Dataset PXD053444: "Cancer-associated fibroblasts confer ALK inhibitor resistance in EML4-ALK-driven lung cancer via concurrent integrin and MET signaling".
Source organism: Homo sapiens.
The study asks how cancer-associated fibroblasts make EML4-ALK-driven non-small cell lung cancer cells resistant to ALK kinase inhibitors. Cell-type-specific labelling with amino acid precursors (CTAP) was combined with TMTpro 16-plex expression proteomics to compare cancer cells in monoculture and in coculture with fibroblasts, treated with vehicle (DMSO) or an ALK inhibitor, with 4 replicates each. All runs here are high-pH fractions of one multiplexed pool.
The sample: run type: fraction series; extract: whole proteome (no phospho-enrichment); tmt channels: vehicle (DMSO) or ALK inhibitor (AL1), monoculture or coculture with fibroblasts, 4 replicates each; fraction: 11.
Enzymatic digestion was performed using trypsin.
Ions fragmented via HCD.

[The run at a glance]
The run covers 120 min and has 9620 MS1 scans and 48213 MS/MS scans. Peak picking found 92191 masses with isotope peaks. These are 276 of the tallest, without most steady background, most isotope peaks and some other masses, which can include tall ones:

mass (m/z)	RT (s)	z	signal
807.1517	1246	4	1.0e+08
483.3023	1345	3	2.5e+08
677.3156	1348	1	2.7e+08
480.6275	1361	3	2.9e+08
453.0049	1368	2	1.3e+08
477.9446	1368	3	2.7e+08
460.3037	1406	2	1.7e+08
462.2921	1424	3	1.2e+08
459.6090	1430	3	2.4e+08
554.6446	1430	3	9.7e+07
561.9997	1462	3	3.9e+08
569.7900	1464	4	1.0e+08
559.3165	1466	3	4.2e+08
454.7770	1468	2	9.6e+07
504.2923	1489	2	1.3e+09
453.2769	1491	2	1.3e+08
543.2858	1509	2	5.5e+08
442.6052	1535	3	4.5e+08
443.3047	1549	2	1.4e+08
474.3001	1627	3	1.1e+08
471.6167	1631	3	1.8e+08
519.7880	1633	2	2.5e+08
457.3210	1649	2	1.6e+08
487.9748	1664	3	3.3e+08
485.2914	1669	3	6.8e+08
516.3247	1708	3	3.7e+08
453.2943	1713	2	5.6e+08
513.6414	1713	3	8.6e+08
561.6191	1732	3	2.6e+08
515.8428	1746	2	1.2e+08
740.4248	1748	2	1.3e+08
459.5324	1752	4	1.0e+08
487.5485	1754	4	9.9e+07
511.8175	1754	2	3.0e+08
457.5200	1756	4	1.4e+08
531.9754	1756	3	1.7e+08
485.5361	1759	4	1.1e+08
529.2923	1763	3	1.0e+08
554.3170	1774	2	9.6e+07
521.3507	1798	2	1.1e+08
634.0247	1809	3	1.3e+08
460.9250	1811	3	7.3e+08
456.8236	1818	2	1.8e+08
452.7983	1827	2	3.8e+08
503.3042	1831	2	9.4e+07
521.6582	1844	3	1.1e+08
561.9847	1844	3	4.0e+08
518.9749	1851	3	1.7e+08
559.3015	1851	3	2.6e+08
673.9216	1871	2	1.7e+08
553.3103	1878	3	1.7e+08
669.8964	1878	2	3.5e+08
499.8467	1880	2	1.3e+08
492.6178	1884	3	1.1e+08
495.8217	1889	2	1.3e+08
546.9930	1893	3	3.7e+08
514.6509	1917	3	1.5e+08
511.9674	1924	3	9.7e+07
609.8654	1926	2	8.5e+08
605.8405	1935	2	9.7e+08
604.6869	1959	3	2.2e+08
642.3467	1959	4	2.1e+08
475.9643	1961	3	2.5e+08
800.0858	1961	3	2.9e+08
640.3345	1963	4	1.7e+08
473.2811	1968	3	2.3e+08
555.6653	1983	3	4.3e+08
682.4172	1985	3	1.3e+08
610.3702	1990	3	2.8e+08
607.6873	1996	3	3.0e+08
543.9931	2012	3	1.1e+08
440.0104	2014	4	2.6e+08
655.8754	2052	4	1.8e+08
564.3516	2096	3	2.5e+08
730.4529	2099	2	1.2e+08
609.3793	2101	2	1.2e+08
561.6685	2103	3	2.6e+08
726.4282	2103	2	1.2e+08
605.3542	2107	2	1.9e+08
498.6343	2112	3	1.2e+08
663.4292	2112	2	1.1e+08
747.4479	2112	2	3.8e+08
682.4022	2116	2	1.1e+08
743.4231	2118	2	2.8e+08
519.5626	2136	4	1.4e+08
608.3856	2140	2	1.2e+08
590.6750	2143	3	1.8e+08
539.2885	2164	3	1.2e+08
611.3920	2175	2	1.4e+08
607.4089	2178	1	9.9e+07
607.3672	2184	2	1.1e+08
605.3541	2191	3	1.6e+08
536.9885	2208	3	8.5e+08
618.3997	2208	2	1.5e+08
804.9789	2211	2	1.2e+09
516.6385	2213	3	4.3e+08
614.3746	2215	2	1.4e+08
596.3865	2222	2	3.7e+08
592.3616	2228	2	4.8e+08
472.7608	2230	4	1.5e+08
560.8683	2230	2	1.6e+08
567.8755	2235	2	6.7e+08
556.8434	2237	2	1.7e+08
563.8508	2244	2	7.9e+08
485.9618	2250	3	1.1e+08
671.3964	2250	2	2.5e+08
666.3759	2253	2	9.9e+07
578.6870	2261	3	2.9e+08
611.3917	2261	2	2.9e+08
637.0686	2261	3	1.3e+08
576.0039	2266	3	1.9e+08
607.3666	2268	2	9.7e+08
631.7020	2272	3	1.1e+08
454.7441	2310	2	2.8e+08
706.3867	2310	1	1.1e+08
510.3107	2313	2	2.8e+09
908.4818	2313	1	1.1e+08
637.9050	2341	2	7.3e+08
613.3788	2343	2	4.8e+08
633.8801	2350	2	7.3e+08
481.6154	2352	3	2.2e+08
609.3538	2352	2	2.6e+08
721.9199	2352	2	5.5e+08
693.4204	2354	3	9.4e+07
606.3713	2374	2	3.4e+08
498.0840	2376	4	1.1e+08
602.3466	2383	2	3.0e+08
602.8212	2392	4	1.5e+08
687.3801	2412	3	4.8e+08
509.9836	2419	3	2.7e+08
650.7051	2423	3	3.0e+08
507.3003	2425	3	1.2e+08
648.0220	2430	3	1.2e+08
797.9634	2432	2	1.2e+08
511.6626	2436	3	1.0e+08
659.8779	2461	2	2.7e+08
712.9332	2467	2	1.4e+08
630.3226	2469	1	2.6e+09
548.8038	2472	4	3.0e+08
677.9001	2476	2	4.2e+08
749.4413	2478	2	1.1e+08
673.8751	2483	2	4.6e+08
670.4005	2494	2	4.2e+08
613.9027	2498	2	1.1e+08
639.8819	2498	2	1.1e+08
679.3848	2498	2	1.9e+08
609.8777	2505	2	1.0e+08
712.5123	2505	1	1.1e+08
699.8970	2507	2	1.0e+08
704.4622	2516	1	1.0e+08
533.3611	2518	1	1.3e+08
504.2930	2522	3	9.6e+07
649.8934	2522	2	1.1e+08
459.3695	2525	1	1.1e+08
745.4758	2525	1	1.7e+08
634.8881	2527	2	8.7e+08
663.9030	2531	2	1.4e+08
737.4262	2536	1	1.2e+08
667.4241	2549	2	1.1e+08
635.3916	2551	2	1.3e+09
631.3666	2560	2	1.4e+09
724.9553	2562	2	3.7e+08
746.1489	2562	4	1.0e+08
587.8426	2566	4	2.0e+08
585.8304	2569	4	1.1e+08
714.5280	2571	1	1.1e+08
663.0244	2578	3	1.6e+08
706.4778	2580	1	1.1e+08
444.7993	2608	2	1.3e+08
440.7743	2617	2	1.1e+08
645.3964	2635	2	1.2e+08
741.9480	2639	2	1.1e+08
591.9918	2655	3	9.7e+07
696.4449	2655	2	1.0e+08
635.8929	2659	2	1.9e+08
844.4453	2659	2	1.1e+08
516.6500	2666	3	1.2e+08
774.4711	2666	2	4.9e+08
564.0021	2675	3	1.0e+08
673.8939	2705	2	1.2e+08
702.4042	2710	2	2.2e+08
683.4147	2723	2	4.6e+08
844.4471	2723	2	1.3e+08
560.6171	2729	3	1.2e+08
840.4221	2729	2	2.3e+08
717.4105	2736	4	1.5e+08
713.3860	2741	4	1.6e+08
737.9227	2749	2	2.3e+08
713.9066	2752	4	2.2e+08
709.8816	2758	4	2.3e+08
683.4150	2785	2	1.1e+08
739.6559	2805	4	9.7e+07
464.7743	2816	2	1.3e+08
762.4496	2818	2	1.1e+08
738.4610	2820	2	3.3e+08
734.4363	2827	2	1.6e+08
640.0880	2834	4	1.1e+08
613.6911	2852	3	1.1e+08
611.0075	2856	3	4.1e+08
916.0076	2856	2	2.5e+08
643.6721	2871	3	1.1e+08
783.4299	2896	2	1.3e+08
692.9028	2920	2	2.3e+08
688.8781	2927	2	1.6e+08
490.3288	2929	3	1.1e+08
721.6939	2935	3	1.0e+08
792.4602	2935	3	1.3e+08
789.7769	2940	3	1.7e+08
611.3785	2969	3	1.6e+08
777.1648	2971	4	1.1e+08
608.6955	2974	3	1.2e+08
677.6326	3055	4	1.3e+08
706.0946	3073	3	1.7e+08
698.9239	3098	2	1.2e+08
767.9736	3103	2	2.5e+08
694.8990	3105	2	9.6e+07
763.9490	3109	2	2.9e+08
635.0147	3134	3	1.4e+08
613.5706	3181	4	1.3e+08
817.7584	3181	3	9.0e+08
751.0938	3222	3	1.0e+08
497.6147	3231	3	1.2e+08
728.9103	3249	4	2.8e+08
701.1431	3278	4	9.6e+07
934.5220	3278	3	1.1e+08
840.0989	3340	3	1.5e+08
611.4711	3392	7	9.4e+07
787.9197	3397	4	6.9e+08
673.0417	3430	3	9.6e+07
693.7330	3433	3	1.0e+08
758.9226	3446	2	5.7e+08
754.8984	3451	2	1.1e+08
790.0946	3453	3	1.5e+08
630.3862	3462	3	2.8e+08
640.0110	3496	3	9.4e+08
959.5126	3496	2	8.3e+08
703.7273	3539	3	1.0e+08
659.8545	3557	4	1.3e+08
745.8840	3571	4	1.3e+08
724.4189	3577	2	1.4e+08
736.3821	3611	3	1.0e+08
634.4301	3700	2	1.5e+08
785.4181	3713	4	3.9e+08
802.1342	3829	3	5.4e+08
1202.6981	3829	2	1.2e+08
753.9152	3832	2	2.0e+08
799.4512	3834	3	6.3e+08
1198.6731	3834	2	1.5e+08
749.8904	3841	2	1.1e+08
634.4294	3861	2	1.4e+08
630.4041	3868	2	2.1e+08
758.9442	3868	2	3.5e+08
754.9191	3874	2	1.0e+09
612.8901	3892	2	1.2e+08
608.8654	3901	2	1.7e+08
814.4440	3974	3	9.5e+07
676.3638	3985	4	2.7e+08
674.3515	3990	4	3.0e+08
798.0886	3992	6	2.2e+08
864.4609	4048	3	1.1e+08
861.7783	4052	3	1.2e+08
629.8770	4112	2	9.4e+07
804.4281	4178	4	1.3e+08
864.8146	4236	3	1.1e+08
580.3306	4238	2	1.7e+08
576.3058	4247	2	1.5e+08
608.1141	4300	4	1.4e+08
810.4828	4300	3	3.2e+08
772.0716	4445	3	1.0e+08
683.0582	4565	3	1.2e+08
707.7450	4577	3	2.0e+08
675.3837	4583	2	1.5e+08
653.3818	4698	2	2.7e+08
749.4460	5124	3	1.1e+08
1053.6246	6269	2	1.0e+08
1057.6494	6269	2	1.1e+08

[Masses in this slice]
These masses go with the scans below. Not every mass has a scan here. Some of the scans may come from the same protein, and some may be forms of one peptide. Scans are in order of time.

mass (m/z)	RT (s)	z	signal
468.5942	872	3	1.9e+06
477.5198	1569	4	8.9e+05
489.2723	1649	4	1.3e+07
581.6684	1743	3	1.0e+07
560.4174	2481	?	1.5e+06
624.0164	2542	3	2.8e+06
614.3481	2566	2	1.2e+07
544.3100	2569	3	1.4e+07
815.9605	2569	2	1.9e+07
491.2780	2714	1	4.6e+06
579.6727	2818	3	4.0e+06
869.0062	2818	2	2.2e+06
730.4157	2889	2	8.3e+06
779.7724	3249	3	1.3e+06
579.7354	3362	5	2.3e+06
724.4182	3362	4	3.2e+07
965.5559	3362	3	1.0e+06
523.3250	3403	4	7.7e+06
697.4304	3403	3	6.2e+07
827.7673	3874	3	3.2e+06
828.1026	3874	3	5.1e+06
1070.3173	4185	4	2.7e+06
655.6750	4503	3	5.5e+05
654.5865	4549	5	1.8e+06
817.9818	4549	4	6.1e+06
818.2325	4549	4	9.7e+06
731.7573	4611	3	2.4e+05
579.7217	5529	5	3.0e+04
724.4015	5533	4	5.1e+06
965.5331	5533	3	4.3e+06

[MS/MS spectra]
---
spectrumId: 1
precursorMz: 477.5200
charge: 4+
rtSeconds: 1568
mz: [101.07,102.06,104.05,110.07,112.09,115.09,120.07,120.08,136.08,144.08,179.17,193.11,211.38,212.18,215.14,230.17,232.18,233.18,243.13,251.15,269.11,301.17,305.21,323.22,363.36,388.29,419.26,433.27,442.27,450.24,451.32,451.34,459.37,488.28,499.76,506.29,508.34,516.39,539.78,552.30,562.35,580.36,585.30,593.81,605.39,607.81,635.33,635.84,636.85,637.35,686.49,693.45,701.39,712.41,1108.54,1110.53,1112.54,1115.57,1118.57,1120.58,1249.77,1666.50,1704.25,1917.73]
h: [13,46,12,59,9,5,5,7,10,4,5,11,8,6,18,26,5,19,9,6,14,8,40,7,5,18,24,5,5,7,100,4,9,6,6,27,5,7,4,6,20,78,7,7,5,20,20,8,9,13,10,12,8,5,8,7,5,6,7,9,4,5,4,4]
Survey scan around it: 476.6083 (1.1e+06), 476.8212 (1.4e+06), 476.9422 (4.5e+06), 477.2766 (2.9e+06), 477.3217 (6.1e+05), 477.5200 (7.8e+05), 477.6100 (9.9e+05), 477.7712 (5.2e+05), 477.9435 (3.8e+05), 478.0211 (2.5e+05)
What each peak is:
451.32 → y1+
580.36 → y2+
693.45 → y3+
701.39 → y9++
419.26 → b1+
506.29 → b2+
635.33 → b3+
607.81 → b8++
562.35 → y2-H2O+
488.28 → b2-H2O+
215.14 → int. LE-CO
243.13 → int. LE
251.15 → int. HL
101.07 → immonium Q
102.06 → immonium E
110.07 → immonium H
112.09 → immonium R-NH3
305.21 → intact tag
Peptide: [+304.2071]-NSEQARSHLEK[+304.2071], near certain
Protein: MAU2 chromatid cohesion factor homolog (MAU2, Q9Y6X3)

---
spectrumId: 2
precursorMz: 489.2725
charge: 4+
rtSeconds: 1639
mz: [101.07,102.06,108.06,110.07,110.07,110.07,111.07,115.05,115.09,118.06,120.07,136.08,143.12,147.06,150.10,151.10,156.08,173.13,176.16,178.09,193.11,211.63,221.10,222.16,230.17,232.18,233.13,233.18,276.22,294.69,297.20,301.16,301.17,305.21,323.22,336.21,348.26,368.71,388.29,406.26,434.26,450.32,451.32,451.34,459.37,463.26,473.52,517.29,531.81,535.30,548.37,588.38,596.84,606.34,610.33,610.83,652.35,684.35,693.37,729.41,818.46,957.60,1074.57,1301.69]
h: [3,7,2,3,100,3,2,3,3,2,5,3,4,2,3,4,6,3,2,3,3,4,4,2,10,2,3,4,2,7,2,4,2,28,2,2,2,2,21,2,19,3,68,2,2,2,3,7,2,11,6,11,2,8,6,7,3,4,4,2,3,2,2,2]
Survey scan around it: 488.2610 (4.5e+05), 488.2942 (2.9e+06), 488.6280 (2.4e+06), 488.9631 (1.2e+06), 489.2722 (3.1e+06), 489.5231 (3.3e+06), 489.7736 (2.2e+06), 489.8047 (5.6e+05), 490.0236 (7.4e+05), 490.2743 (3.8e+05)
What each peak is:
451.32 → y1+
588.38 → y2+
294.69 → y2++
434.26 → b1+
535.30 → b2+
606.34 → b3+
693.37 → b4+
610.33 → b8++
517.29 → b2-H2O+
406.26 → a1+
101.07 → immonium Q
102.06 → immonium E
110.07 → immonium H
305.21 → intact tag
610.83 → b8++ M+1
Peptide: [+304.2071]-ETASLRQEM[+15.9949]HK[+304.2071], near certain
Protein: Apolipoprotein A-I (APOA1, P15497, Bos taurus), a common contaminant

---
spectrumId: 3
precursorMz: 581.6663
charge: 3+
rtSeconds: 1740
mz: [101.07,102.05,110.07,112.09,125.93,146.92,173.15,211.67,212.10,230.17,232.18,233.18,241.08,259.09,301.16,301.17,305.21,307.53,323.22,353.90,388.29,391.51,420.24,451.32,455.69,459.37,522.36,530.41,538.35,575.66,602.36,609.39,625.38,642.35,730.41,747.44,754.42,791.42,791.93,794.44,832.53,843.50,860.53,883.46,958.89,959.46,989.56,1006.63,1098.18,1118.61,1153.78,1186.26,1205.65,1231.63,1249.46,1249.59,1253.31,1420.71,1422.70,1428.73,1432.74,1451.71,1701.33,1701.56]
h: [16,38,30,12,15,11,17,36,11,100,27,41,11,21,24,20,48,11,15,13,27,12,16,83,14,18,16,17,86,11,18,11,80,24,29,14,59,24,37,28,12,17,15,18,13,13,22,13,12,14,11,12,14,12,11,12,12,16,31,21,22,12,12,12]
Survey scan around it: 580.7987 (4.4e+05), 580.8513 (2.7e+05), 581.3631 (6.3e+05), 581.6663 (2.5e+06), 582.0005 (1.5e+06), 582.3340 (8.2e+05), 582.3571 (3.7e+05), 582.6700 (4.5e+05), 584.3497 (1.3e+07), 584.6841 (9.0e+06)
What each peak is:
451.32 → y1+
538.35 → y2+
625.38 → y3+
754.42 → y4+
883.46 → y5+
747.44 → b4+
860.53 → b5+
989.56 → b6+
1118.61 → b7+
1205.65 → b8+
602.36 → b3-NH3+
730.41 → b4-NH3+
843.50 → b5-NH3+
832.53 → a5+
575.66 → parent-H2O+++
101.07 → immonium Q
102.05 → immonium E
112.09 → immonium R-NH3
305.21 → intact tag
Peptide: [+304.2071]-RGTQLEESSK[+304.2071], near certain
Protein: Ras-associated and pleckstrin homology domains-containing protein 1 (RAPH1, Q70E73)

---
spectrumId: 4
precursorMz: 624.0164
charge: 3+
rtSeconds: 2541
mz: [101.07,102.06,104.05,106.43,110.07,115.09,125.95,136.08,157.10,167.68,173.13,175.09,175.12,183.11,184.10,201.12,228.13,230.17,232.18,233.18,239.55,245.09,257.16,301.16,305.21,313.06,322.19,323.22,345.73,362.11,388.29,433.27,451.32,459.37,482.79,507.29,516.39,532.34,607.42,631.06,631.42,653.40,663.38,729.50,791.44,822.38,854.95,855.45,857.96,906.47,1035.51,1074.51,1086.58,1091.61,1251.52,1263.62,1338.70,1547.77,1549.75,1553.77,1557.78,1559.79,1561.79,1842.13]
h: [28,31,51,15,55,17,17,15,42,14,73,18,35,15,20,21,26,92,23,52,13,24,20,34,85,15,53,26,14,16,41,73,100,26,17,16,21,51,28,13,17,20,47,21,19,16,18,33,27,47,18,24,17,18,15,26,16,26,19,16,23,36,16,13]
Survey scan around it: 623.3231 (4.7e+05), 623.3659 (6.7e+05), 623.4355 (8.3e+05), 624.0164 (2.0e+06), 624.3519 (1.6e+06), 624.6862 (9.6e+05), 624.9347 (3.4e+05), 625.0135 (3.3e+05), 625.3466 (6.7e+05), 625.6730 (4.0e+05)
What each peak is:
451.32 → y1+
607.42 → y2+
482.79 → y5++
1338.70 → y8+
433.27 → b1+
532.34 → b2+
663.38 → b3+
791.44 → b4+
906.47 → b5+
1035.51 → b6+
1263.62 → b8+
101.07 → immonium Q
102.06 → immonium E
104.05 → immonium M
305.21 → intact tag
Peptide: [+304.2071]-QVMQDELDRK[+304.2071], near certain
Protein: Unconventional myosin-Va (MYO5A, Q9Y4I1)

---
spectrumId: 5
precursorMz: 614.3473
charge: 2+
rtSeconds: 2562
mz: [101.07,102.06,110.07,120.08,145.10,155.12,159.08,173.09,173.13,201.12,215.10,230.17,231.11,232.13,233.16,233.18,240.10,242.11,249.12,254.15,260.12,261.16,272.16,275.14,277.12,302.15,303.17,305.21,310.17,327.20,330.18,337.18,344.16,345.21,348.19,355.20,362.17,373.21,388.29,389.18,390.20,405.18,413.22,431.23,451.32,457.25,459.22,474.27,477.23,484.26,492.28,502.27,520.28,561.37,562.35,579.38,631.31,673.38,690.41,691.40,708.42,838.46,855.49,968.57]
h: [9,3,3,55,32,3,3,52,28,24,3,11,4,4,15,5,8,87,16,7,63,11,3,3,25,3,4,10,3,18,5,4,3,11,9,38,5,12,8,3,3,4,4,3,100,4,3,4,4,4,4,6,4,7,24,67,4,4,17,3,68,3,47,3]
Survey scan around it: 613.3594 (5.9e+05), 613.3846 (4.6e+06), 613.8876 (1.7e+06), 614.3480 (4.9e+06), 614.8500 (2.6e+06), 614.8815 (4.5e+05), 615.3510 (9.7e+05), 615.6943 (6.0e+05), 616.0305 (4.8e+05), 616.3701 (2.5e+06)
What each peak is:
451.32 → y1+
579.38 → y2+
708.42 → y3+
855.49 → y4+
968.57 → y5+
173.09 → b2+
260.12 → b3+
373.21 → b4+
520.28 → b5+
561.37 → y2-H2O+
562.35 → y2-NH3+
690.41 → y3-H2O+
691.40 → y3-NH3+
838.46 → y4-NH3+
242.11 → b3-H2O+
355.20 → b4-H2O+
502.27 → b5-H2O+
631.31 → b6-H2O+
145.10 → a2+
232.13 → a3+
345.21 → a4+
492.28 → a5+
159.08 → int. AS
173.13 → int. SL-CO
201.12 → int. SL
233.16 → int. LF-CO
249.12 → int. FE-CO
254.15 → int. ASL-H2O
261.16 → int. LF
272.16 → int. ASL
277.12 → int. FE
330.18 → int. SLF-H2O
348.19 → int. SLF
390.20 → int. LFE
405.18 → int. FEQ
477.23 → int. SLFE
101.07 → immonium Q
102.06 → immonium E
120.08 → immonium F
305.21 → intact tag
Peptide: TASLFEQK[+304.2071], near certain
Protein: Myoferlin (MYOF, Q9NZM1)

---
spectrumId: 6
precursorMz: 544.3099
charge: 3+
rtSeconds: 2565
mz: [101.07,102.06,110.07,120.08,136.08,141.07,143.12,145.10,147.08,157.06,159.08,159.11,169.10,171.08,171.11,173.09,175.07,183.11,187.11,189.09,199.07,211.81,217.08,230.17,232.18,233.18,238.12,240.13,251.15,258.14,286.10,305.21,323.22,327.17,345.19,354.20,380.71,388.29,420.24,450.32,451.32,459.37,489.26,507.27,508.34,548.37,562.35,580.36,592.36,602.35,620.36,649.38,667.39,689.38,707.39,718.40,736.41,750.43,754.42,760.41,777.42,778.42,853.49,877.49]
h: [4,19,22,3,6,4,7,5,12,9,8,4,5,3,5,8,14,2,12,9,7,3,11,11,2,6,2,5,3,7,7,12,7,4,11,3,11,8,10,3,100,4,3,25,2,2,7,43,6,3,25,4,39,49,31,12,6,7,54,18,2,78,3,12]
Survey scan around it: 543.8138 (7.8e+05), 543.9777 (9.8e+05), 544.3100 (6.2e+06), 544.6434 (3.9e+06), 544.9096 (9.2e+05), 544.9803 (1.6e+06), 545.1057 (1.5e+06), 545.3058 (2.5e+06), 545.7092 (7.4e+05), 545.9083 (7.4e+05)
What each peak is:
451.32 → y1+
580.36 → y2+
667.39 → y3+
754.42 → y4+
853.49 → y5+
420.24 → b1+
507.27 → b2+
620.36 → b3+
707.39 → b4+
778.42 → b5+
877.49 → b6+
562.35 → y2-H2O+
649.38 → y3-H2O+
736.41 → y4-H2O+
489.26 → b2-H2O+
602.35 → b3-H2O+
689.38 → b4-H2O+
760.41 → b5-H2O+
592.36 → a3+
750.43 → a5+
141.07 → int. SA-H2O
143.12 → int. AV-CO
147.08 → int. SS-CO
157.06 → int. SS-H2O
159.08 → int. SA
159.11 → int. VS-CO
169.10 → int. VS-H2O
171.11 → int. AV
175.07 → int. SS
187.11 → int. VS
189.09 → int. SE-CO
199.07 → int. SE-H2O
217.08 → int. SE
240.13 → int. SAV-H2O
258.14 → int. SAV
102.06 → immonium E
305.21 → intact tag
Peptide: [+304.2071]-DSISAVSSEK[+304.2071], near certain
Protein: Microtubule-associated protein 1B (MAP1B, P46821)

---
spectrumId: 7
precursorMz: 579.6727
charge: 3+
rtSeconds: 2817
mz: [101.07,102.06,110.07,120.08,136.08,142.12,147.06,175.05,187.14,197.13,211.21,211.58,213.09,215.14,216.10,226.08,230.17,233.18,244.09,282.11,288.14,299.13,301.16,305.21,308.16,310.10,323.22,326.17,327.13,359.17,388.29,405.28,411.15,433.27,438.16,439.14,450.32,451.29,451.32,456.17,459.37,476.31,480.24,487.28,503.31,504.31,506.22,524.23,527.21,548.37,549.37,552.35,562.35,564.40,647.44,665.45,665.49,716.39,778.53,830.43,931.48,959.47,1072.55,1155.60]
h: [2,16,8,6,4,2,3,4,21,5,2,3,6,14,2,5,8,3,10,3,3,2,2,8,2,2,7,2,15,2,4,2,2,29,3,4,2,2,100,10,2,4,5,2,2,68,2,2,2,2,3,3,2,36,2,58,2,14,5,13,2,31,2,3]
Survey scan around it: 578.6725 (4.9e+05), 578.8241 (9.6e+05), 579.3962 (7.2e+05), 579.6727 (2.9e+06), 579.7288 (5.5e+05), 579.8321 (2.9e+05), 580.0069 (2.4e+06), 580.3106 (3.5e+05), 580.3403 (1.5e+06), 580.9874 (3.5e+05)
What each peak is:
451.32 → y1+
564.40 → y2+
665.45 → y3+
778.53 → y4+
433.27 → b1+
504.31 → b2+
716.39 → b4+
830.43 → b5+
959.47 → b6+
1072.55 → b7+
647.44 → y3-H2O+
487.28 → b2-NH3+
1155.60 → b8-H2O+
405.28 → a1+
476.31 → a2+
931.48 → a6+
187.14 → int. IT-CO
197.13 → int. IT-H2O
213.09 → int. PD
215.14 → int. IT
216.10 → int. NE-CO
226.08 → int. NE-H2O
244.09 → int. NE
327.13 → int. PDN
456.17 → int. PDNE
101.07 → immonium Q
102.06 → immonium E
305.21 → intact tag
Peptide: [+304.2071]-QAPDNEITIK[+304.2071], near certain
Protein: Cell growth-regulating nucleolar protein (LYAR, Q9NX58)

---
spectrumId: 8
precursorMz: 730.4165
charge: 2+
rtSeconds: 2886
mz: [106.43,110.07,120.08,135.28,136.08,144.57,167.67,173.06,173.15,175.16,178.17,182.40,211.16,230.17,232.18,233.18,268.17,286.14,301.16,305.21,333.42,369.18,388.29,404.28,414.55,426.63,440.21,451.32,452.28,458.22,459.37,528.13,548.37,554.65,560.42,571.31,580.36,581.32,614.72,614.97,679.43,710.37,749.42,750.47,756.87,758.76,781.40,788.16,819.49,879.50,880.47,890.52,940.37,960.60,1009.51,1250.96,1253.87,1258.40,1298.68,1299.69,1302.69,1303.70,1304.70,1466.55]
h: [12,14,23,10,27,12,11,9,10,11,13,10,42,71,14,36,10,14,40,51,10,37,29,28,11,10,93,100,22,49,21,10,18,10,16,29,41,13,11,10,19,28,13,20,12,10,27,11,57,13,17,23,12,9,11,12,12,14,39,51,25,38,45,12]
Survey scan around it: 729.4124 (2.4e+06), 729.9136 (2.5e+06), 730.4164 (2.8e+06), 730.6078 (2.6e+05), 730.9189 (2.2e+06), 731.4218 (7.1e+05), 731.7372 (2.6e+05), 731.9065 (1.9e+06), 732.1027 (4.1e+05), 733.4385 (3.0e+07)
What each peak is:
451.32 → y1+
580.36 → y2+
679.43 → y3+
750.47 → y4+
879.50 → y5+
452.28 → b1+
581.32 → b2+
710.37 → b3+
781.40 → b4+
880.47 → b5+
1009.51 → b6+
120.08 → immonium F
305.21 → intact tag
Peptide: [+304.2071]-FEEAVEK[+304.2071], near certain
Protein: Coatomer subunit alpha (COPA, P53621)

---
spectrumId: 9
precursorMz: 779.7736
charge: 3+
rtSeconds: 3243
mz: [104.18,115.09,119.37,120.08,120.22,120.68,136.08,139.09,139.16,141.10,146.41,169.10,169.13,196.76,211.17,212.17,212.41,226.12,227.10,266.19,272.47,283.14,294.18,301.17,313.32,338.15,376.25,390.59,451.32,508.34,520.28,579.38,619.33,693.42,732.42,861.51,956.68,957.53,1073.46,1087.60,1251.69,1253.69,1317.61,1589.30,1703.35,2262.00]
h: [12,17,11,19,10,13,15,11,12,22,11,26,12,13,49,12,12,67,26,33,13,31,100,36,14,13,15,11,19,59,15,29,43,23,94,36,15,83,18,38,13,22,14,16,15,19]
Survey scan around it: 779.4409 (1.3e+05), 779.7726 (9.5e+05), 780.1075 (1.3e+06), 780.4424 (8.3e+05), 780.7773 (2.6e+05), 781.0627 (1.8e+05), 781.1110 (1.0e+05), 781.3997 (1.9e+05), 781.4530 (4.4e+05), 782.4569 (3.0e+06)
What each peak is:
451.32 → y1+
508.34 → y2+
579.38 → y3+
693.42 → y4+
861.51 → y6+
1087.60 → y8+
376.25 → b1+
619.33 → b3+
732.42 → b4+
957.53 → b6+
283.14 → int. PAN
294.18 → int. PPV
520.28 → int. PPVPE
Peptide: [+304.2071]-ANELPQPPVPEPANAGK[+304.2071], near certain
Protein: General transcription factor II-I (GTF2I, P78347)

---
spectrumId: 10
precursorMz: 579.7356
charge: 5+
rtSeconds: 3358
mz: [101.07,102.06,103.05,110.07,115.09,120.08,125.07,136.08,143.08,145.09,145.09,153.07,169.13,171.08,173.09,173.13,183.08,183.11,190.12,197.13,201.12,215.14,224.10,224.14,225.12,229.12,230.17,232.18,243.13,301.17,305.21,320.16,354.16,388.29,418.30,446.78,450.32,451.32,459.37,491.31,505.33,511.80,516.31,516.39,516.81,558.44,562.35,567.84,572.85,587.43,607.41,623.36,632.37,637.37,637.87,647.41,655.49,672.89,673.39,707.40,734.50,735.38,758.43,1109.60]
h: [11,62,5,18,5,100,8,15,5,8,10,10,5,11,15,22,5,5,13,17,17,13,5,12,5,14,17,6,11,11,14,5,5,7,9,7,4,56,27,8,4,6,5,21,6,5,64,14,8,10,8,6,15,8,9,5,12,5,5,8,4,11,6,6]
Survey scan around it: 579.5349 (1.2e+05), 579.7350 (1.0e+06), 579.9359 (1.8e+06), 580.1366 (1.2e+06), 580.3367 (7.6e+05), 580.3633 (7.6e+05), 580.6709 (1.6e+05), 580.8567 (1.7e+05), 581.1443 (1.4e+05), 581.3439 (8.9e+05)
What each peak is:
451.32 → y1+
607.41 → y3+
446.78 → y5++
567.84 → y7++
632.37 → y8++
418.30 → b1+
516.31 → b6++
572.85 → b7++
637.37 → b8++
672.89 → b9++
623.36 → y8-H2O++
707.40 → b10-H2O++
101.07 → immonium Q
102.06 → immonium E
305.21 → intact tag
516.81 → b6++ M+1
637.87 → b8++ M+1
673.39 → b9++ M+1
Peptide: [+304.2071]-IERTVQIEASTVEIEERGVK[+304.2071], near certain
Protein: Septin-2 (SEPTIN2, Q15019)

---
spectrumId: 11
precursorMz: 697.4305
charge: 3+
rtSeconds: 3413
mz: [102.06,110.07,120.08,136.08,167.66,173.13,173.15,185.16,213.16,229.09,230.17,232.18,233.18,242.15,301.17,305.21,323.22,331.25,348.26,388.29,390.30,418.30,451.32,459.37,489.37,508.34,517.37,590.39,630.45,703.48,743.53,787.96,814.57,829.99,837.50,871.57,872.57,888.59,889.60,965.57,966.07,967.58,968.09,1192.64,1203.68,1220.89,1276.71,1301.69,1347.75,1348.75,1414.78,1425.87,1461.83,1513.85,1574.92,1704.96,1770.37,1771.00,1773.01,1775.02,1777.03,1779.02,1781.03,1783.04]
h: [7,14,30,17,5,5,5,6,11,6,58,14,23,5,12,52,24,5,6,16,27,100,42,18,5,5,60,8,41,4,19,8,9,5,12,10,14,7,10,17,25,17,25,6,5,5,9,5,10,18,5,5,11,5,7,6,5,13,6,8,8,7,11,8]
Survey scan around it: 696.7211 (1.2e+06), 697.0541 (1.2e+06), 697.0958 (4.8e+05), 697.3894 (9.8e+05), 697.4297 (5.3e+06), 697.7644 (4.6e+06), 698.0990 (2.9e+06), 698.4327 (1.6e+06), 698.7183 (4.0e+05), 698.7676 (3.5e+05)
What each peak is:
451.32 → y1+
888.59 → y5+
1276.71 → y8+
1347.75 → y9+
418.30 → b1+
517.37 → b2+
630.45 → b3+
743.53 → b4+
814.57 → b5+
590.39 → y2-NH3+
703.48 → y3-NH3+
871.57 → y5-NH3+
390.30 → a1+
489.37 → a2+
305.21 → intact tag
Peptide: [+304.2071]-LVILANNC[+57.0215]PALRK[+304.2071], near certain
Protein: Large ribosomal subunit protein eL30 (RPL30, P62888)

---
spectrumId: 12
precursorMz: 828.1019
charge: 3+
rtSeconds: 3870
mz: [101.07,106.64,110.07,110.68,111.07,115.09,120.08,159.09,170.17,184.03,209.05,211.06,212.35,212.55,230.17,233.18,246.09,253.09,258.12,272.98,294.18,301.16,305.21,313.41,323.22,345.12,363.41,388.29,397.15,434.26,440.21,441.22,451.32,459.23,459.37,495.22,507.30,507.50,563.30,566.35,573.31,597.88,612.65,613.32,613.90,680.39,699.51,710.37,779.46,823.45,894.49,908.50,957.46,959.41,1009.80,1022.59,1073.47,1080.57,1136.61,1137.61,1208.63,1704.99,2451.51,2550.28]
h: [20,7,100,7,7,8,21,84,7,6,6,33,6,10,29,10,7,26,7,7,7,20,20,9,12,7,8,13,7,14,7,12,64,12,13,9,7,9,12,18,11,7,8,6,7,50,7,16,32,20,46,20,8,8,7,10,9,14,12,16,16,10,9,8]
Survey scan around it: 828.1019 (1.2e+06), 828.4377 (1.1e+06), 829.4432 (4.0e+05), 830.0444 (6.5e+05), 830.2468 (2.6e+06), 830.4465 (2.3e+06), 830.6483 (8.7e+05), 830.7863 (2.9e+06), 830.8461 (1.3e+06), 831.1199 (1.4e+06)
What each peak is:
451.32 → y1+
566.35 → y2+
680.39 → y3+
779.46 → y4+
908.50 → y5+
1136.61 → y7+
434.26 → b1+
563.30 → b2+
710.37 → b3+
823.45 → b4+
894.49 → b5+
1080.57 → b6+
1208.63 → b7+
253.09 → int. HD
258.12 → int. AW
495.22 → int. HDLE
101.07 → immonium Q
110.07 → immonium H
120.08 → immonium F
159.09 → immonium W
305.21 → intact tag
1137.61 → y7+ M+1
Peptide: [+304.2071]-EEFLAWQHDLEVNDK[+304.2071] as its M+1 isotope, near certain
Protein: 5'-AMP-activated protein kinase subunit beta-1 (PRKAB1, Q9Y478)

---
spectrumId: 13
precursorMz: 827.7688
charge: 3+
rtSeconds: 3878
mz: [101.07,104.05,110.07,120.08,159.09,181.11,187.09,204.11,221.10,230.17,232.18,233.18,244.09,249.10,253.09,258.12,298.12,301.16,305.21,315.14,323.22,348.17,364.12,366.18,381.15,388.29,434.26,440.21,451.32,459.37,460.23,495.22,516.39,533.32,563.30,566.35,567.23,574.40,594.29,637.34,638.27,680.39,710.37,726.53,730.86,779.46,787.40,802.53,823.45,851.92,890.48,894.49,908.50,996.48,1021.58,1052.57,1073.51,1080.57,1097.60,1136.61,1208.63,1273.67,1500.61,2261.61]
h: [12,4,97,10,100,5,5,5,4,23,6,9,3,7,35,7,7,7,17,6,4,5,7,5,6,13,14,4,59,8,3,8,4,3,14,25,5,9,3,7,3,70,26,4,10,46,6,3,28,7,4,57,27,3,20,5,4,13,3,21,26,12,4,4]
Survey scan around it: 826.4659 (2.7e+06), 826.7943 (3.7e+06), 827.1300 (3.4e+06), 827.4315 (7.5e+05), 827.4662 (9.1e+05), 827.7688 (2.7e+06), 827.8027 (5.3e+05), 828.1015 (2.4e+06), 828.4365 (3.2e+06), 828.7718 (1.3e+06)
What each peak is:
451.32 → y1+
566.35 → y2+
680.39 → y3+
779.46 → y4+
908.50 → y5+
1021.58 → y6+
1136.61 → y7+
1273.67 → y8+
637.34 → y8++
434.26 → b1+
563.30 → b2+
710.37 → b3+
823.45 → b4+
894.49 → b5+
1080.57 → b6+
1208.63 → b7+
730.86 → b9++
787.40 → b10++
851.92 → b11++
890.48 → y5-H2O+
1052.57 → a6+
253.09 → int. HD
258.12 → int. AW
315.14 → int. WQ
366.18 → int. HDL
381.15 → int. QHD
495.22 → int. HDLE
567.23 → int. WQHD
101.07 → immonium Q
110.07 → immonium H
120.08 → immonium F
159.09 → immonium W
305.21 → intact tag
Peptide: [+304.2071]-EEFLAWQHDLEVNDK[+304.2071], near certain
Protein: 5'-AMP-activated protein kinase subunit beta-1 (PRKAB1, Q9Y478)

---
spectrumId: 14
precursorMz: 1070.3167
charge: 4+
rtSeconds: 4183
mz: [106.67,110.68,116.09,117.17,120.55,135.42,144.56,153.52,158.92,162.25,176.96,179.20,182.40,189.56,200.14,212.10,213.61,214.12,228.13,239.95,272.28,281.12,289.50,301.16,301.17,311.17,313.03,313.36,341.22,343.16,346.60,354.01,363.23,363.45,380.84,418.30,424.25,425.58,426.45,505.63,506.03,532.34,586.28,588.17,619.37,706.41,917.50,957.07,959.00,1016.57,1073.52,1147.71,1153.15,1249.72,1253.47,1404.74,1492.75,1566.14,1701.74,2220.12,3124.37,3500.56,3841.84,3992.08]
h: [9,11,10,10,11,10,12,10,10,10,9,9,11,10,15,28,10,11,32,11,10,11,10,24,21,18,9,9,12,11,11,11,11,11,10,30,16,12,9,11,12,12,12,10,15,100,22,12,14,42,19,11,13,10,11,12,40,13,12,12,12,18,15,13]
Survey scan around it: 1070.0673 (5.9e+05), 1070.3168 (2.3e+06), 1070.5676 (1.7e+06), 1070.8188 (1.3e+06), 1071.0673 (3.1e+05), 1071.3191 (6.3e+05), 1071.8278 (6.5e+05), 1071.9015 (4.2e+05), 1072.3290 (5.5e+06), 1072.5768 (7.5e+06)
What each peak is:
1492.75 → y10+
418.30 → b1+
532.34 → b2+
619.37 → b3+
706.41 → b4+
917.50 → b6+
1016.57 → b7+
959.00 → y14-NH3++
311.17 → int. PNV
341.22 → int. LNI
343.16 → int. DLN
Peptide: [+304.2071]-INSSPNVNTTASGVEDLNIIQVTIPDDDNERLSK[+304.2071] as its M+1 isotope, toss-up
Protein: General transcription factor II-I (GTF2I, P78347), if the peptide is right

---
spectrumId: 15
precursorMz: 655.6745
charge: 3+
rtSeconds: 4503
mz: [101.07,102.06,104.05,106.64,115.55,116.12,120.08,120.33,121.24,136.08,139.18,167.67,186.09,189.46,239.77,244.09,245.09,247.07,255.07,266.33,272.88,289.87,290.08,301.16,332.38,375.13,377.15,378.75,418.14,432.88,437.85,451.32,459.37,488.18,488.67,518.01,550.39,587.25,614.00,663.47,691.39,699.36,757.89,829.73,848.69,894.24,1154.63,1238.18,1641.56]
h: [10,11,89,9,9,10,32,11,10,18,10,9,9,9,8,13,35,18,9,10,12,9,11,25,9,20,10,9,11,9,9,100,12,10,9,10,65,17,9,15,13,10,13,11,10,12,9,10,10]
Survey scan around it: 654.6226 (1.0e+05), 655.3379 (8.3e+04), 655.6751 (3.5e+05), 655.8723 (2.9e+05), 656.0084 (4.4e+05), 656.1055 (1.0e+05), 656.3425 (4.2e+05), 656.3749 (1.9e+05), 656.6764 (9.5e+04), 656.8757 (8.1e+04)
What each peak is:
451.32 → y1+
550.39 → y2+
663.47 → y3+
245.09 → b2+
488.18 → b4+
587.25 → b5+
186.09 → int. NA
244.09 → int. DQ
247.07 → int. MD
290.08 → int. C[+57.0215]E
375.13 → int. MDQ
418.14 → int. C[+57.0215]EQ
101.07 → immonium Q
102.06 → immonium E
104.05 → immonium M
Peptide: [+42.0106]-AMDQVNALC[+57.0215]EQLVK[+304.2071], very likely
Protein: Exportin-5 (XPO5, Q9HAV4)

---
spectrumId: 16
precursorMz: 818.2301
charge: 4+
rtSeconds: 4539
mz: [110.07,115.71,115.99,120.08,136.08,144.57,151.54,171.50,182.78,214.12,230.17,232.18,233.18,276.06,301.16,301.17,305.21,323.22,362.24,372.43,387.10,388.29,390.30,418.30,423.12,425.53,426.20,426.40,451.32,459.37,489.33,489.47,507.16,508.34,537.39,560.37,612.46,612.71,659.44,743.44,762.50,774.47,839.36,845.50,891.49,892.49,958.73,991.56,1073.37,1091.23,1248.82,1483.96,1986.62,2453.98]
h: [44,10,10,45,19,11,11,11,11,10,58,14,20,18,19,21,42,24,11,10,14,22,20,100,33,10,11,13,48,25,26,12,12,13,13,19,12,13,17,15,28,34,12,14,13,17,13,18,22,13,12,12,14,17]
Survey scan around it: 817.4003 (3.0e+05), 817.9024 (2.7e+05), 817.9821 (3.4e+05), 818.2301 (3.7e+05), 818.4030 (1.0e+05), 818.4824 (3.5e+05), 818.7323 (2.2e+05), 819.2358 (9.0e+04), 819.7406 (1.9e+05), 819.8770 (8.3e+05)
What each peak is:
451.32 → y1+
762.50 → y4+
418.30 → b1+
489.33 → b2+
560.37 → b3+
659.44 → b4+
774.47 → b5+
845.50 → b6+
390.30 → a1+
120.08 → immonium F
136.08 → immonium Y
305.21 → intact tag
Peptide: [+304.2071]-LAAVDATVNQVLASRYGIRGFPTIK[+304.2071] as its M+1 isotope, likely / [+304.2071]-LAAVDATVN[+0.9840]QVLASRYGIRGFPTIK[+304.2071], long shot
Protein: Protein disulfide-isomerase A6 (PDIA6, Q15084)

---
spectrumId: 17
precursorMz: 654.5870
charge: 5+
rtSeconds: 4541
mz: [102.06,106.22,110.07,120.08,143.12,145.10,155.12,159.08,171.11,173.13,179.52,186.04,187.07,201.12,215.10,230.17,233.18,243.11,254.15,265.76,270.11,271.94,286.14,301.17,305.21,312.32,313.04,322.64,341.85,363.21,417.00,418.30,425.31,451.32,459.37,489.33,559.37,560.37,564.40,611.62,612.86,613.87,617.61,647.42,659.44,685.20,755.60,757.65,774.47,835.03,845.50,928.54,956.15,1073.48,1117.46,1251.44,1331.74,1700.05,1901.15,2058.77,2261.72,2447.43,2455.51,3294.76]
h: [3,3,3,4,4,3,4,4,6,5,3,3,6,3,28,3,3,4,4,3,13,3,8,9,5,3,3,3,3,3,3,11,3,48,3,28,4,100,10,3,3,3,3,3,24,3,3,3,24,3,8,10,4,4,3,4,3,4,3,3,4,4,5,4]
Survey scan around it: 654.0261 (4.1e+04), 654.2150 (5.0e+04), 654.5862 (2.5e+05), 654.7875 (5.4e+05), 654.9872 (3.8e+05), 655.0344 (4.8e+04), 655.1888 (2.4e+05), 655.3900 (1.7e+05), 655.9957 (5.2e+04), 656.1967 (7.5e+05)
What each peak is:
451.32 → y1+
564.40 → y2+
418.30 → b1+
489.33 → b2+
560.37 → b3+
659.44 → b4+
774.47 → b5+
845.50 → b6+
928.54 → b7-H2O+
143.12 → int. AV-CO
159.08 → int. AS
171.11 → int. AV
173.13 → int. TV-CO
187.07 → int. DA
201.12 → int. TV
215.10 → int. VD
243.11 → int. NQ
286.14 → int. AVD
120.08 → immonium F
305.21 → intact tag
Peptide: [+304.2071]-LAAVDATVNQVLASRYGIRGFPTIK[+304.2071], very likely
Protein: Protein disulfide-isomerase A6 (PDIA6, Q15084)

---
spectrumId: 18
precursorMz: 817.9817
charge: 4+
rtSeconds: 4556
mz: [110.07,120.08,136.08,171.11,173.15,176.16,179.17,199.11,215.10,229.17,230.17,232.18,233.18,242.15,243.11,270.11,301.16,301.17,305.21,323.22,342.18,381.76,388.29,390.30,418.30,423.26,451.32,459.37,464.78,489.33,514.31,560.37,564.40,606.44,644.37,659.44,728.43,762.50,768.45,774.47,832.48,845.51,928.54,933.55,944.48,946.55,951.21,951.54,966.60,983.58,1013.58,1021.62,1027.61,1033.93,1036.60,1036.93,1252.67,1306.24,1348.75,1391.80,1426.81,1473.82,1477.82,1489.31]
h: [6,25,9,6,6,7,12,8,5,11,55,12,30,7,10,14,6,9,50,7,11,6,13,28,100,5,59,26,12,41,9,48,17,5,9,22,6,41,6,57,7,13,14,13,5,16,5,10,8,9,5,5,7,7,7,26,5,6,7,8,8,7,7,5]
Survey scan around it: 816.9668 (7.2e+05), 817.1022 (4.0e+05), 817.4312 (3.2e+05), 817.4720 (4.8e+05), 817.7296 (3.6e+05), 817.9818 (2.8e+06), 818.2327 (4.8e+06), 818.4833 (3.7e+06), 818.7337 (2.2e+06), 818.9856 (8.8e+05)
The same neutral mass as scan 17, at another charge and at about the same time. The peaks in common include scan 17's b1+, b2+, b3+, b4+, b5+, b6+, y1+ and y2+.
What each peak is:
451.32 → y1+
564.40 → y2+
762.50 → y4+
381.76 → y4++
966.60 → y6+
728.43 → y10++
832.48 → y20+++
951.21 → y24+++
418.30 → b1+
489.33 → b2+
560.37 → b3+
659.44 → b4+
774.47 → b5+
845.51 → b6+
946.55 → b7+
768.45 → b19+++
933.55 → y14-NH3++
928.54 → b7-H2O+
1027.61 → b8-H2O+
390.30 → a1+
171.11 → int. AV
199.11 → int. PT
215.10 → int. VD
242.15 → int. AAV
243.11 → int. NQ
342.18 → int. VNQ
120.08 → immonium F
136.08 → immonium Y
305.21 → intact tag
951.54 → y24+++ M+1
Peptide: [+304.2071]-LAAVDATVNQVLASRYGIRGFPTIK[+304.2071], near certain
Protein: Protein disulfide-isomerase A6 (PDIA6, Q15084)

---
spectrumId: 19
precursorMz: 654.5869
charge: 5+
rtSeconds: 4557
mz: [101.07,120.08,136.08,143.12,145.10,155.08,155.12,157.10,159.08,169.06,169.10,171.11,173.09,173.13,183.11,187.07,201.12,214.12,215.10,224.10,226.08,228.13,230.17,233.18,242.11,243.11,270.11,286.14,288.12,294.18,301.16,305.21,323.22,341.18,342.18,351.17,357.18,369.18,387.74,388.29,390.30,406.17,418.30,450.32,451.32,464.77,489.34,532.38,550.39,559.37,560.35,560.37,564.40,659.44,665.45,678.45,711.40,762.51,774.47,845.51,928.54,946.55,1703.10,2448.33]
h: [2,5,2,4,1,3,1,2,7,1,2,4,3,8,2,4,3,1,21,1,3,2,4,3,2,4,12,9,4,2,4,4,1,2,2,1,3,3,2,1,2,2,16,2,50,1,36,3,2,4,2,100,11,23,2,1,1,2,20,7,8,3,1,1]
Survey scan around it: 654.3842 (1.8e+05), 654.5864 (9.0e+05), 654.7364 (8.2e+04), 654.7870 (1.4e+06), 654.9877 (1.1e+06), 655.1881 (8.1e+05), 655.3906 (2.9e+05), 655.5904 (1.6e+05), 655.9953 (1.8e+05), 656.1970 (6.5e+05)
Same neutral mass as scan 18, at another charge and at about the same time. The peaks in common include scan 18's b3+, b4+, b5+, b6+, b7+, y1+, y2+ and y4+.
What each peak is:
451.32 → y1+
564.40 → y2+
665.45 → y3+
762.51 → y4+
418.30 → b1+
489.34 → b2+
560.37 → b3+
659.44 → b4+
774.47 → b5+
845.51 → b6+
946.55 → b7+
928.54 → b7-H2O+
390.30 → a1+
532.38 → a3+
143.12 → int. AV-CO
145.10 → int. AT-CO
155.08 → int. AT-H2O
159.08 → int. AS
171.11 → int. AV
173.09 → int. AT
173.13 → int. TV-CO
183.11 → int. TV-H2O
187.07 → int. DA
201.12 → int. TV
214.12 → int. VN
215.10 → int. VD
228.13 → int. QV
243.11 → int. NQ
270.11 → int. DAT-H2O
286.14 → int. AVD
288.12 → int. DAT
342.18 → int. VNQ
357.18 → int. AAVD
101.07 → immonium Q
120.08 → immonium F
136.08 → immonium Y
305.21 → intact tag
Peptide: [+304.2071]-LAAVDATVNQVLASRYGIRGFPTIK[+304.2071], very likely
Protein: Protein disulfide-isomerase A6 (PDIA6, Q15084)

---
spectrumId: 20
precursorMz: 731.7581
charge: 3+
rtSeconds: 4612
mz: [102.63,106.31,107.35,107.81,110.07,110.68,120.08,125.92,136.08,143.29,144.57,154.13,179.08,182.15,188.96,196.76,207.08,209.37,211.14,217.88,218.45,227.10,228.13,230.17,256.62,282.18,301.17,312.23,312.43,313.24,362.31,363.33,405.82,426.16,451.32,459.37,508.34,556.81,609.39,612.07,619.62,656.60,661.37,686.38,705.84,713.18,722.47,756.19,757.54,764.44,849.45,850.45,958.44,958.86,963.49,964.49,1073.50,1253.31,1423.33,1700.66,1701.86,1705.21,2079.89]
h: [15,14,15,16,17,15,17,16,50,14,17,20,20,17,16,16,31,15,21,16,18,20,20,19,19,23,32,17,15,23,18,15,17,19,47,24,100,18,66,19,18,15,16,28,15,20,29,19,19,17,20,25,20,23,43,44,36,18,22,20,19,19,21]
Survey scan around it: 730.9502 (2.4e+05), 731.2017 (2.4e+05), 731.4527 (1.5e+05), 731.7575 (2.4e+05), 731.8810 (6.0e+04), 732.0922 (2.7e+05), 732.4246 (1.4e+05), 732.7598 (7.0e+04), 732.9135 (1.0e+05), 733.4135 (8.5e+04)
What each peak is:
451.32 → y1+
508.34 → y2+
609.39 → y3+
722.47 → y4+
686.38 → b3+
849.45 → b4+
963.49 → b5+
228.13 → int. GGL
282.18 → int. PLA
120.08 → immonium F
136.08 → immonium Y
964.49 → b5+ M+1
Peptide: [+304.2071]-FYAYNPLAGGLLTGK[+304.2071], very likely
Protein: Aflatoxin B1 aldehyde reductase member 2 (AKR7A2, O43488) (or a close relative)

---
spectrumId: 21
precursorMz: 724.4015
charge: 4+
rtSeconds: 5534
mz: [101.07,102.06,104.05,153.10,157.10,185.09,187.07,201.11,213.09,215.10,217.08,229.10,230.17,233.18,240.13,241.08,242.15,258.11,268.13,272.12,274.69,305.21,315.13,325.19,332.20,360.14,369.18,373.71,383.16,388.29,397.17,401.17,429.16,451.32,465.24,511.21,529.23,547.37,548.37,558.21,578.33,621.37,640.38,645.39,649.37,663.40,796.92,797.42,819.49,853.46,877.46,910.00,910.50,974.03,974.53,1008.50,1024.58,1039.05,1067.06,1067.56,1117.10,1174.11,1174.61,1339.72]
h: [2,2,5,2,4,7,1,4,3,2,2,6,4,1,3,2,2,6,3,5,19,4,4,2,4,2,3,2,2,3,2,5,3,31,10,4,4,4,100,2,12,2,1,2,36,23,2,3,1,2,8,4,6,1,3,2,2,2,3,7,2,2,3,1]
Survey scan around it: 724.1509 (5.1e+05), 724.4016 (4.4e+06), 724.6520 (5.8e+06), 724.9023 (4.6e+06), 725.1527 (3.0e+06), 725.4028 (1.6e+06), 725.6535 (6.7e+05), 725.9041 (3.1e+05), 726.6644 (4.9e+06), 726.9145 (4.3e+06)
What each peak is:
451.32 → y1+
548.37 → y2+
274.69 → y2++
663.40 → y3+
332.20 → y3++
819.49 → y5+
465.24 → b1+
578.33 → b2+
649.37 → b3+
877.46 → b5+
1008.50 → b6+
796.92 → b11++
853.46 → b12++
910.00 → b13++
974.03 → b14++
1067.06 → b16++
1174.11 → b18++
645.39 → y3-H2O+
621.37 → a3+
157.10 → int. GV
185.09 → int. DP-CO
187.07 → int. EG
201.11 → int. PM-CO
213.09 → int. DP
215.10 → int. VD
217.08 → int. SE
229.10 → int. PM
242.15 → int. LQ
258.11 → int. QE
272.12 → int. GVD
315.13 → int. QEG
360.14 → int. PMM
369.18 → int. GVDP
401.17 → int. EGVD
101.07 → immonium Q
102.06 → immonium E
104.05 → immonium M
305.21 → intact tag
797.42 → b11++ M+1
910.50 → b13++ M+1
974.53 → b14++ M+1
1067.56 → b16++ M+1
1174.61 → b18++ M+1
Peptide: [+304.2071]-C[+57.0215]LAPMMSEVIRILQEGVDPK[+304.2071], near certain
Protein: Trifunctional enzyme subunit alpha, mitochondrial (HADHA, P40939)

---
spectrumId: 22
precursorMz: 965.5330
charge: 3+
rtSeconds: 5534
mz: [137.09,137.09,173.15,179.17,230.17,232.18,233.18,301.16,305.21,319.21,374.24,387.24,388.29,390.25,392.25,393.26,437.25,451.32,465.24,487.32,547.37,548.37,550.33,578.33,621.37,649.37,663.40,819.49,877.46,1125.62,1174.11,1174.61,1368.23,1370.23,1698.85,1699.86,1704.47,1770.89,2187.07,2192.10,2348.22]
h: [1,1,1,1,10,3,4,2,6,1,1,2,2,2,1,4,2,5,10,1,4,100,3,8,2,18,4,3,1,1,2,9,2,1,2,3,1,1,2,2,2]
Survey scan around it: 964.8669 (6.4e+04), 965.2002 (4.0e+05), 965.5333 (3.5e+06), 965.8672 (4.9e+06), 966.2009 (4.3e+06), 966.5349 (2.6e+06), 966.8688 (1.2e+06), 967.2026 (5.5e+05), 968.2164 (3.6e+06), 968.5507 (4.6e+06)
Same neutral mass as scan 21, at another charge and at about the same time. Shared peaks include that scan's b2+, b3+, b5+, b18++, y1+, y2+, y3+ and y5+.
What each peak is:
451.32 → y1+
548.37 → y2+
663.40 → y3+
819.49 → y5+
465.24 → b1+
578.33 → b2+
649.37 → b3+
877.46 → b5+
1174.11 → b18++
437.25 → a1+
550.33 → a2+
621.37 → a3+
305.21 → intact tag
Peptide: [+304.2071]-C[+57.0215]LAPMMSEVIRILQEGVDPK[+304.2071], very likely
Protein: Trifunctional enzyme subunit alpha, mitochondrial (HADHA, P40939)

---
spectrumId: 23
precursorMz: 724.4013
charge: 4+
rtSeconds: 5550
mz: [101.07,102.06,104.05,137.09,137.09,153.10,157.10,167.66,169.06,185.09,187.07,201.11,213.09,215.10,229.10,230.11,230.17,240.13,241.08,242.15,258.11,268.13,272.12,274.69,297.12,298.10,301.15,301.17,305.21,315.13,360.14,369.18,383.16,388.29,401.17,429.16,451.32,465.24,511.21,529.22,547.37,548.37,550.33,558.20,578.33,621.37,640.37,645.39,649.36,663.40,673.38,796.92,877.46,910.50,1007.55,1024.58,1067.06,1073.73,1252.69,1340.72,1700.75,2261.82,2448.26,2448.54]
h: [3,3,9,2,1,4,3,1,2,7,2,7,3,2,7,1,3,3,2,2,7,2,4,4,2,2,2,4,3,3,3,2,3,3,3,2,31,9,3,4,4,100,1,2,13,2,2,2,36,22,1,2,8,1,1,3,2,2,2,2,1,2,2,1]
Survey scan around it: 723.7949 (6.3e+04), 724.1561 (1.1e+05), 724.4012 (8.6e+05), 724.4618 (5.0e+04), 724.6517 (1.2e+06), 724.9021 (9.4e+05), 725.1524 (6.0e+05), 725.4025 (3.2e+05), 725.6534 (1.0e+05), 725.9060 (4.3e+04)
The same precursor as scan 21 and at about the same time. Shared peaks include scan 21's b3+, b5+, b11++, b16++, y1+, y2+, y2++ and y3+.
What each peak is:
451.32 → y1+
548.37 → y2+
274.69 → y2++
663.40 → y3+
673.38 → y15+++
465.24 → b1+
578.33 → b2+
649.36 → b3+
877.46 → b5+
796.92 → b11++
1067.06 → b16++
645.39 → y3-H2O+
550.33 → a2+
621.37 → a3+
157.10 → int. GV
169.06 → int. EG-H2O
185.09 → int. DP-CO
187.07 → int. EG
201.11 → int. PM-CO
213.09 → int. DP
215.10 → int. VD
229.10 → int. PM
230.11 → int. QE-CO
242.15 → int. LQ
258.11 → int. QE
272.12 → int. GVD
297.12 → int. QEG-H2O
315.13 → int. QEG
360.14 → int. PMM
369.18 → int. GVDP
401.17 → int. EGVD
101.07 → immonium Q
102.06 → immonium E
104.05 → immonium M
305.21 → intact tag
Peptide: [+304.2071]-C[+57.0215]LAPMMSEVIRILQEGVDPK[+304.2071], very likely
Protein: Trifunctional enzyme subunit alpha, mitochondrial (HADHA, P40939)

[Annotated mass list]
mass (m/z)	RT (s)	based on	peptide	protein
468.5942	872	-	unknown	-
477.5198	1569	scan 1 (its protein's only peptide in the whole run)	[+304.2071]-NSEQARSHLEK[+304.2071]	MAU2 (rests on one peptide)
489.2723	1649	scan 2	[+304.2071]-ETASLRQEM[+15.9949]HK[+304.2071]	APOA1 of Bos taurus, a contaminant
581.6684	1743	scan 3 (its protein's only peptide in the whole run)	[+304.2071]-RGTQLEESSK[+304.2071]	RAPH1 (rests on one peptide)
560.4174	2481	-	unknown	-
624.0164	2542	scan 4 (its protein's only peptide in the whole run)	[+304.2071]-QVMQDELDRK[+304.2071]	MYO5A (rests on one peptide)
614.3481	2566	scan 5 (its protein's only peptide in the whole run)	TASLFEQK[+304.2071]	MYOF (rests on one peptide)
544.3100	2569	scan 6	[+304.2071]-DSISAVSSEK[+304.2071]	MAP1B
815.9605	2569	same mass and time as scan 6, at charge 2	[+304.2071]-DSISAVSSEK[+304.2071]	MAP1B
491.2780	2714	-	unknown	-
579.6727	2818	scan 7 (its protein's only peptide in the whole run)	[+304.2071]-QAPDNEITIK[+304.2071]	LYAR (rests on one peptide)
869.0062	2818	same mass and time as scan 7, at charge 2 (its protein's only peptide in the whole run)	[+304.2071]-QAPDNEITIK[+304.2071]	LYAR (rests on one peptide)
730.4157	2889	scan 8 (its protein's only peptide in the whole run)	[+304.2071]-FEEAVEK[+304.2071]	COPA (rests on one peptide)
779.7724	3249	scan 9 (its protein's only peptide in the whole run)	[+304.2071]-ANELPQPPVPEPANAGK[+304.2071]	GTF2I (rests on one peptide)
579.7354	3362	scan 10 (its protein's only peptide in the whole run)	[+304.2071]-IERTVQIEASTVEIEERGVK[+304.2071]	SEPTIN2 (rests on one peptide)
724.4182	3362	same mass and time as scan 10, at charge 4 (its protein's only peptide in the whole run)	[+304.2071]-IERTVQIEASTVEIEERGVK[+304.2071]	SEPTIN2 (rests on one peptide)
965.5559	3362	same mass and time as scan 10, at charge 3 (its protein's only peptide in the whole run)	[+304.2071]-IERTVQIEASTVEIEERGVK[+304.2071]	SEPTIN2 (rests on one peptide)
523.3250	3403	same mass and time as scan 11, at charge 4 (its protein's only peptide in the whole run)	[+304.2071]-LVILANNC[+57.0215]PALRK[+304.2071]	RPL30 (rests on one peptide)
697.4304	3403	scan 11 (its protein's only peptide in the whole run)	[+304.2071]-LVILANNC[+57.0215]PALRK[+304.2071]	RPL30 (rests on one peptide)
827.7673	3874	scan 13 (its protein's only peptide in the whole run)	[+304.2071]-EEFLAWQHDLEVNDK[+304.2071]	PRKAB1 (rests on one peptide)
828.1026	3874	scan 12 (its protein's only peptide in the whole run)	[+304.2071]-EEFLAWQHDLEVNDK[+304.2071] as its M+1 isotope	PRKAB1 (rests on one peptide)
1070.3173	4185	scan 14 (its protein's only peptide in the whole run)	[+304.2071]-INSSPNVNTTASGVEDLNIIQVTIPDDDNERLSK[+304.2071] as its M+1 isotope (uncertain)	GTF2I, if the peptide is right (rests on one peptide)
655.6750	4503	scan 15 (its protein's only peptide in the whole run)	[+42.0106]-AMDQVNALC[+57.0215]EQLVK[+304.2071]	XPO5 (rests on one peptide)
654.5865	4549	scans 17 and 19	[+304.2071]-LAAVDATVNQVLASRYGIRGFPTIK[+304.2071]	PDIA6
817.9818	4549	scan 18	[+304.2071]-LAAVDATVNQVLASRYGIRGFPTIK[+304.2071]	PDIA6
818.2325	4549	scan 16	[+304.2071]-LAAVDATVNQVLASRYGIRGFPTIK[+304.2071] as its M+1 isotope (uncertain)	PDIA6
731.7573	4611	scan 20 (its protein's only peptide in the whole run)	[+304.2071]-FYAYNPLAGGLLTGK[+304.2071]	AKR7A2 (or a close relative) (rests on one peptide)
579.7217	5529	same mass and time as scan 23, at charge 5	[+304.2071]-C[+57.0215]LAPMMSEVIRILQEGVDPK[+304.2071]	HADHA
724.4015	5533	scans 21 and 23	[+304.2071]-C[+57.0215]LAPMMSEVIRILQEGVDPK[+304.2071]	HADHA
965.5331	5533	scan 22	[+304.2071]-C[+57.0215]LAPMMSEVIRILQEGVDPK[+304.2071]	HADHA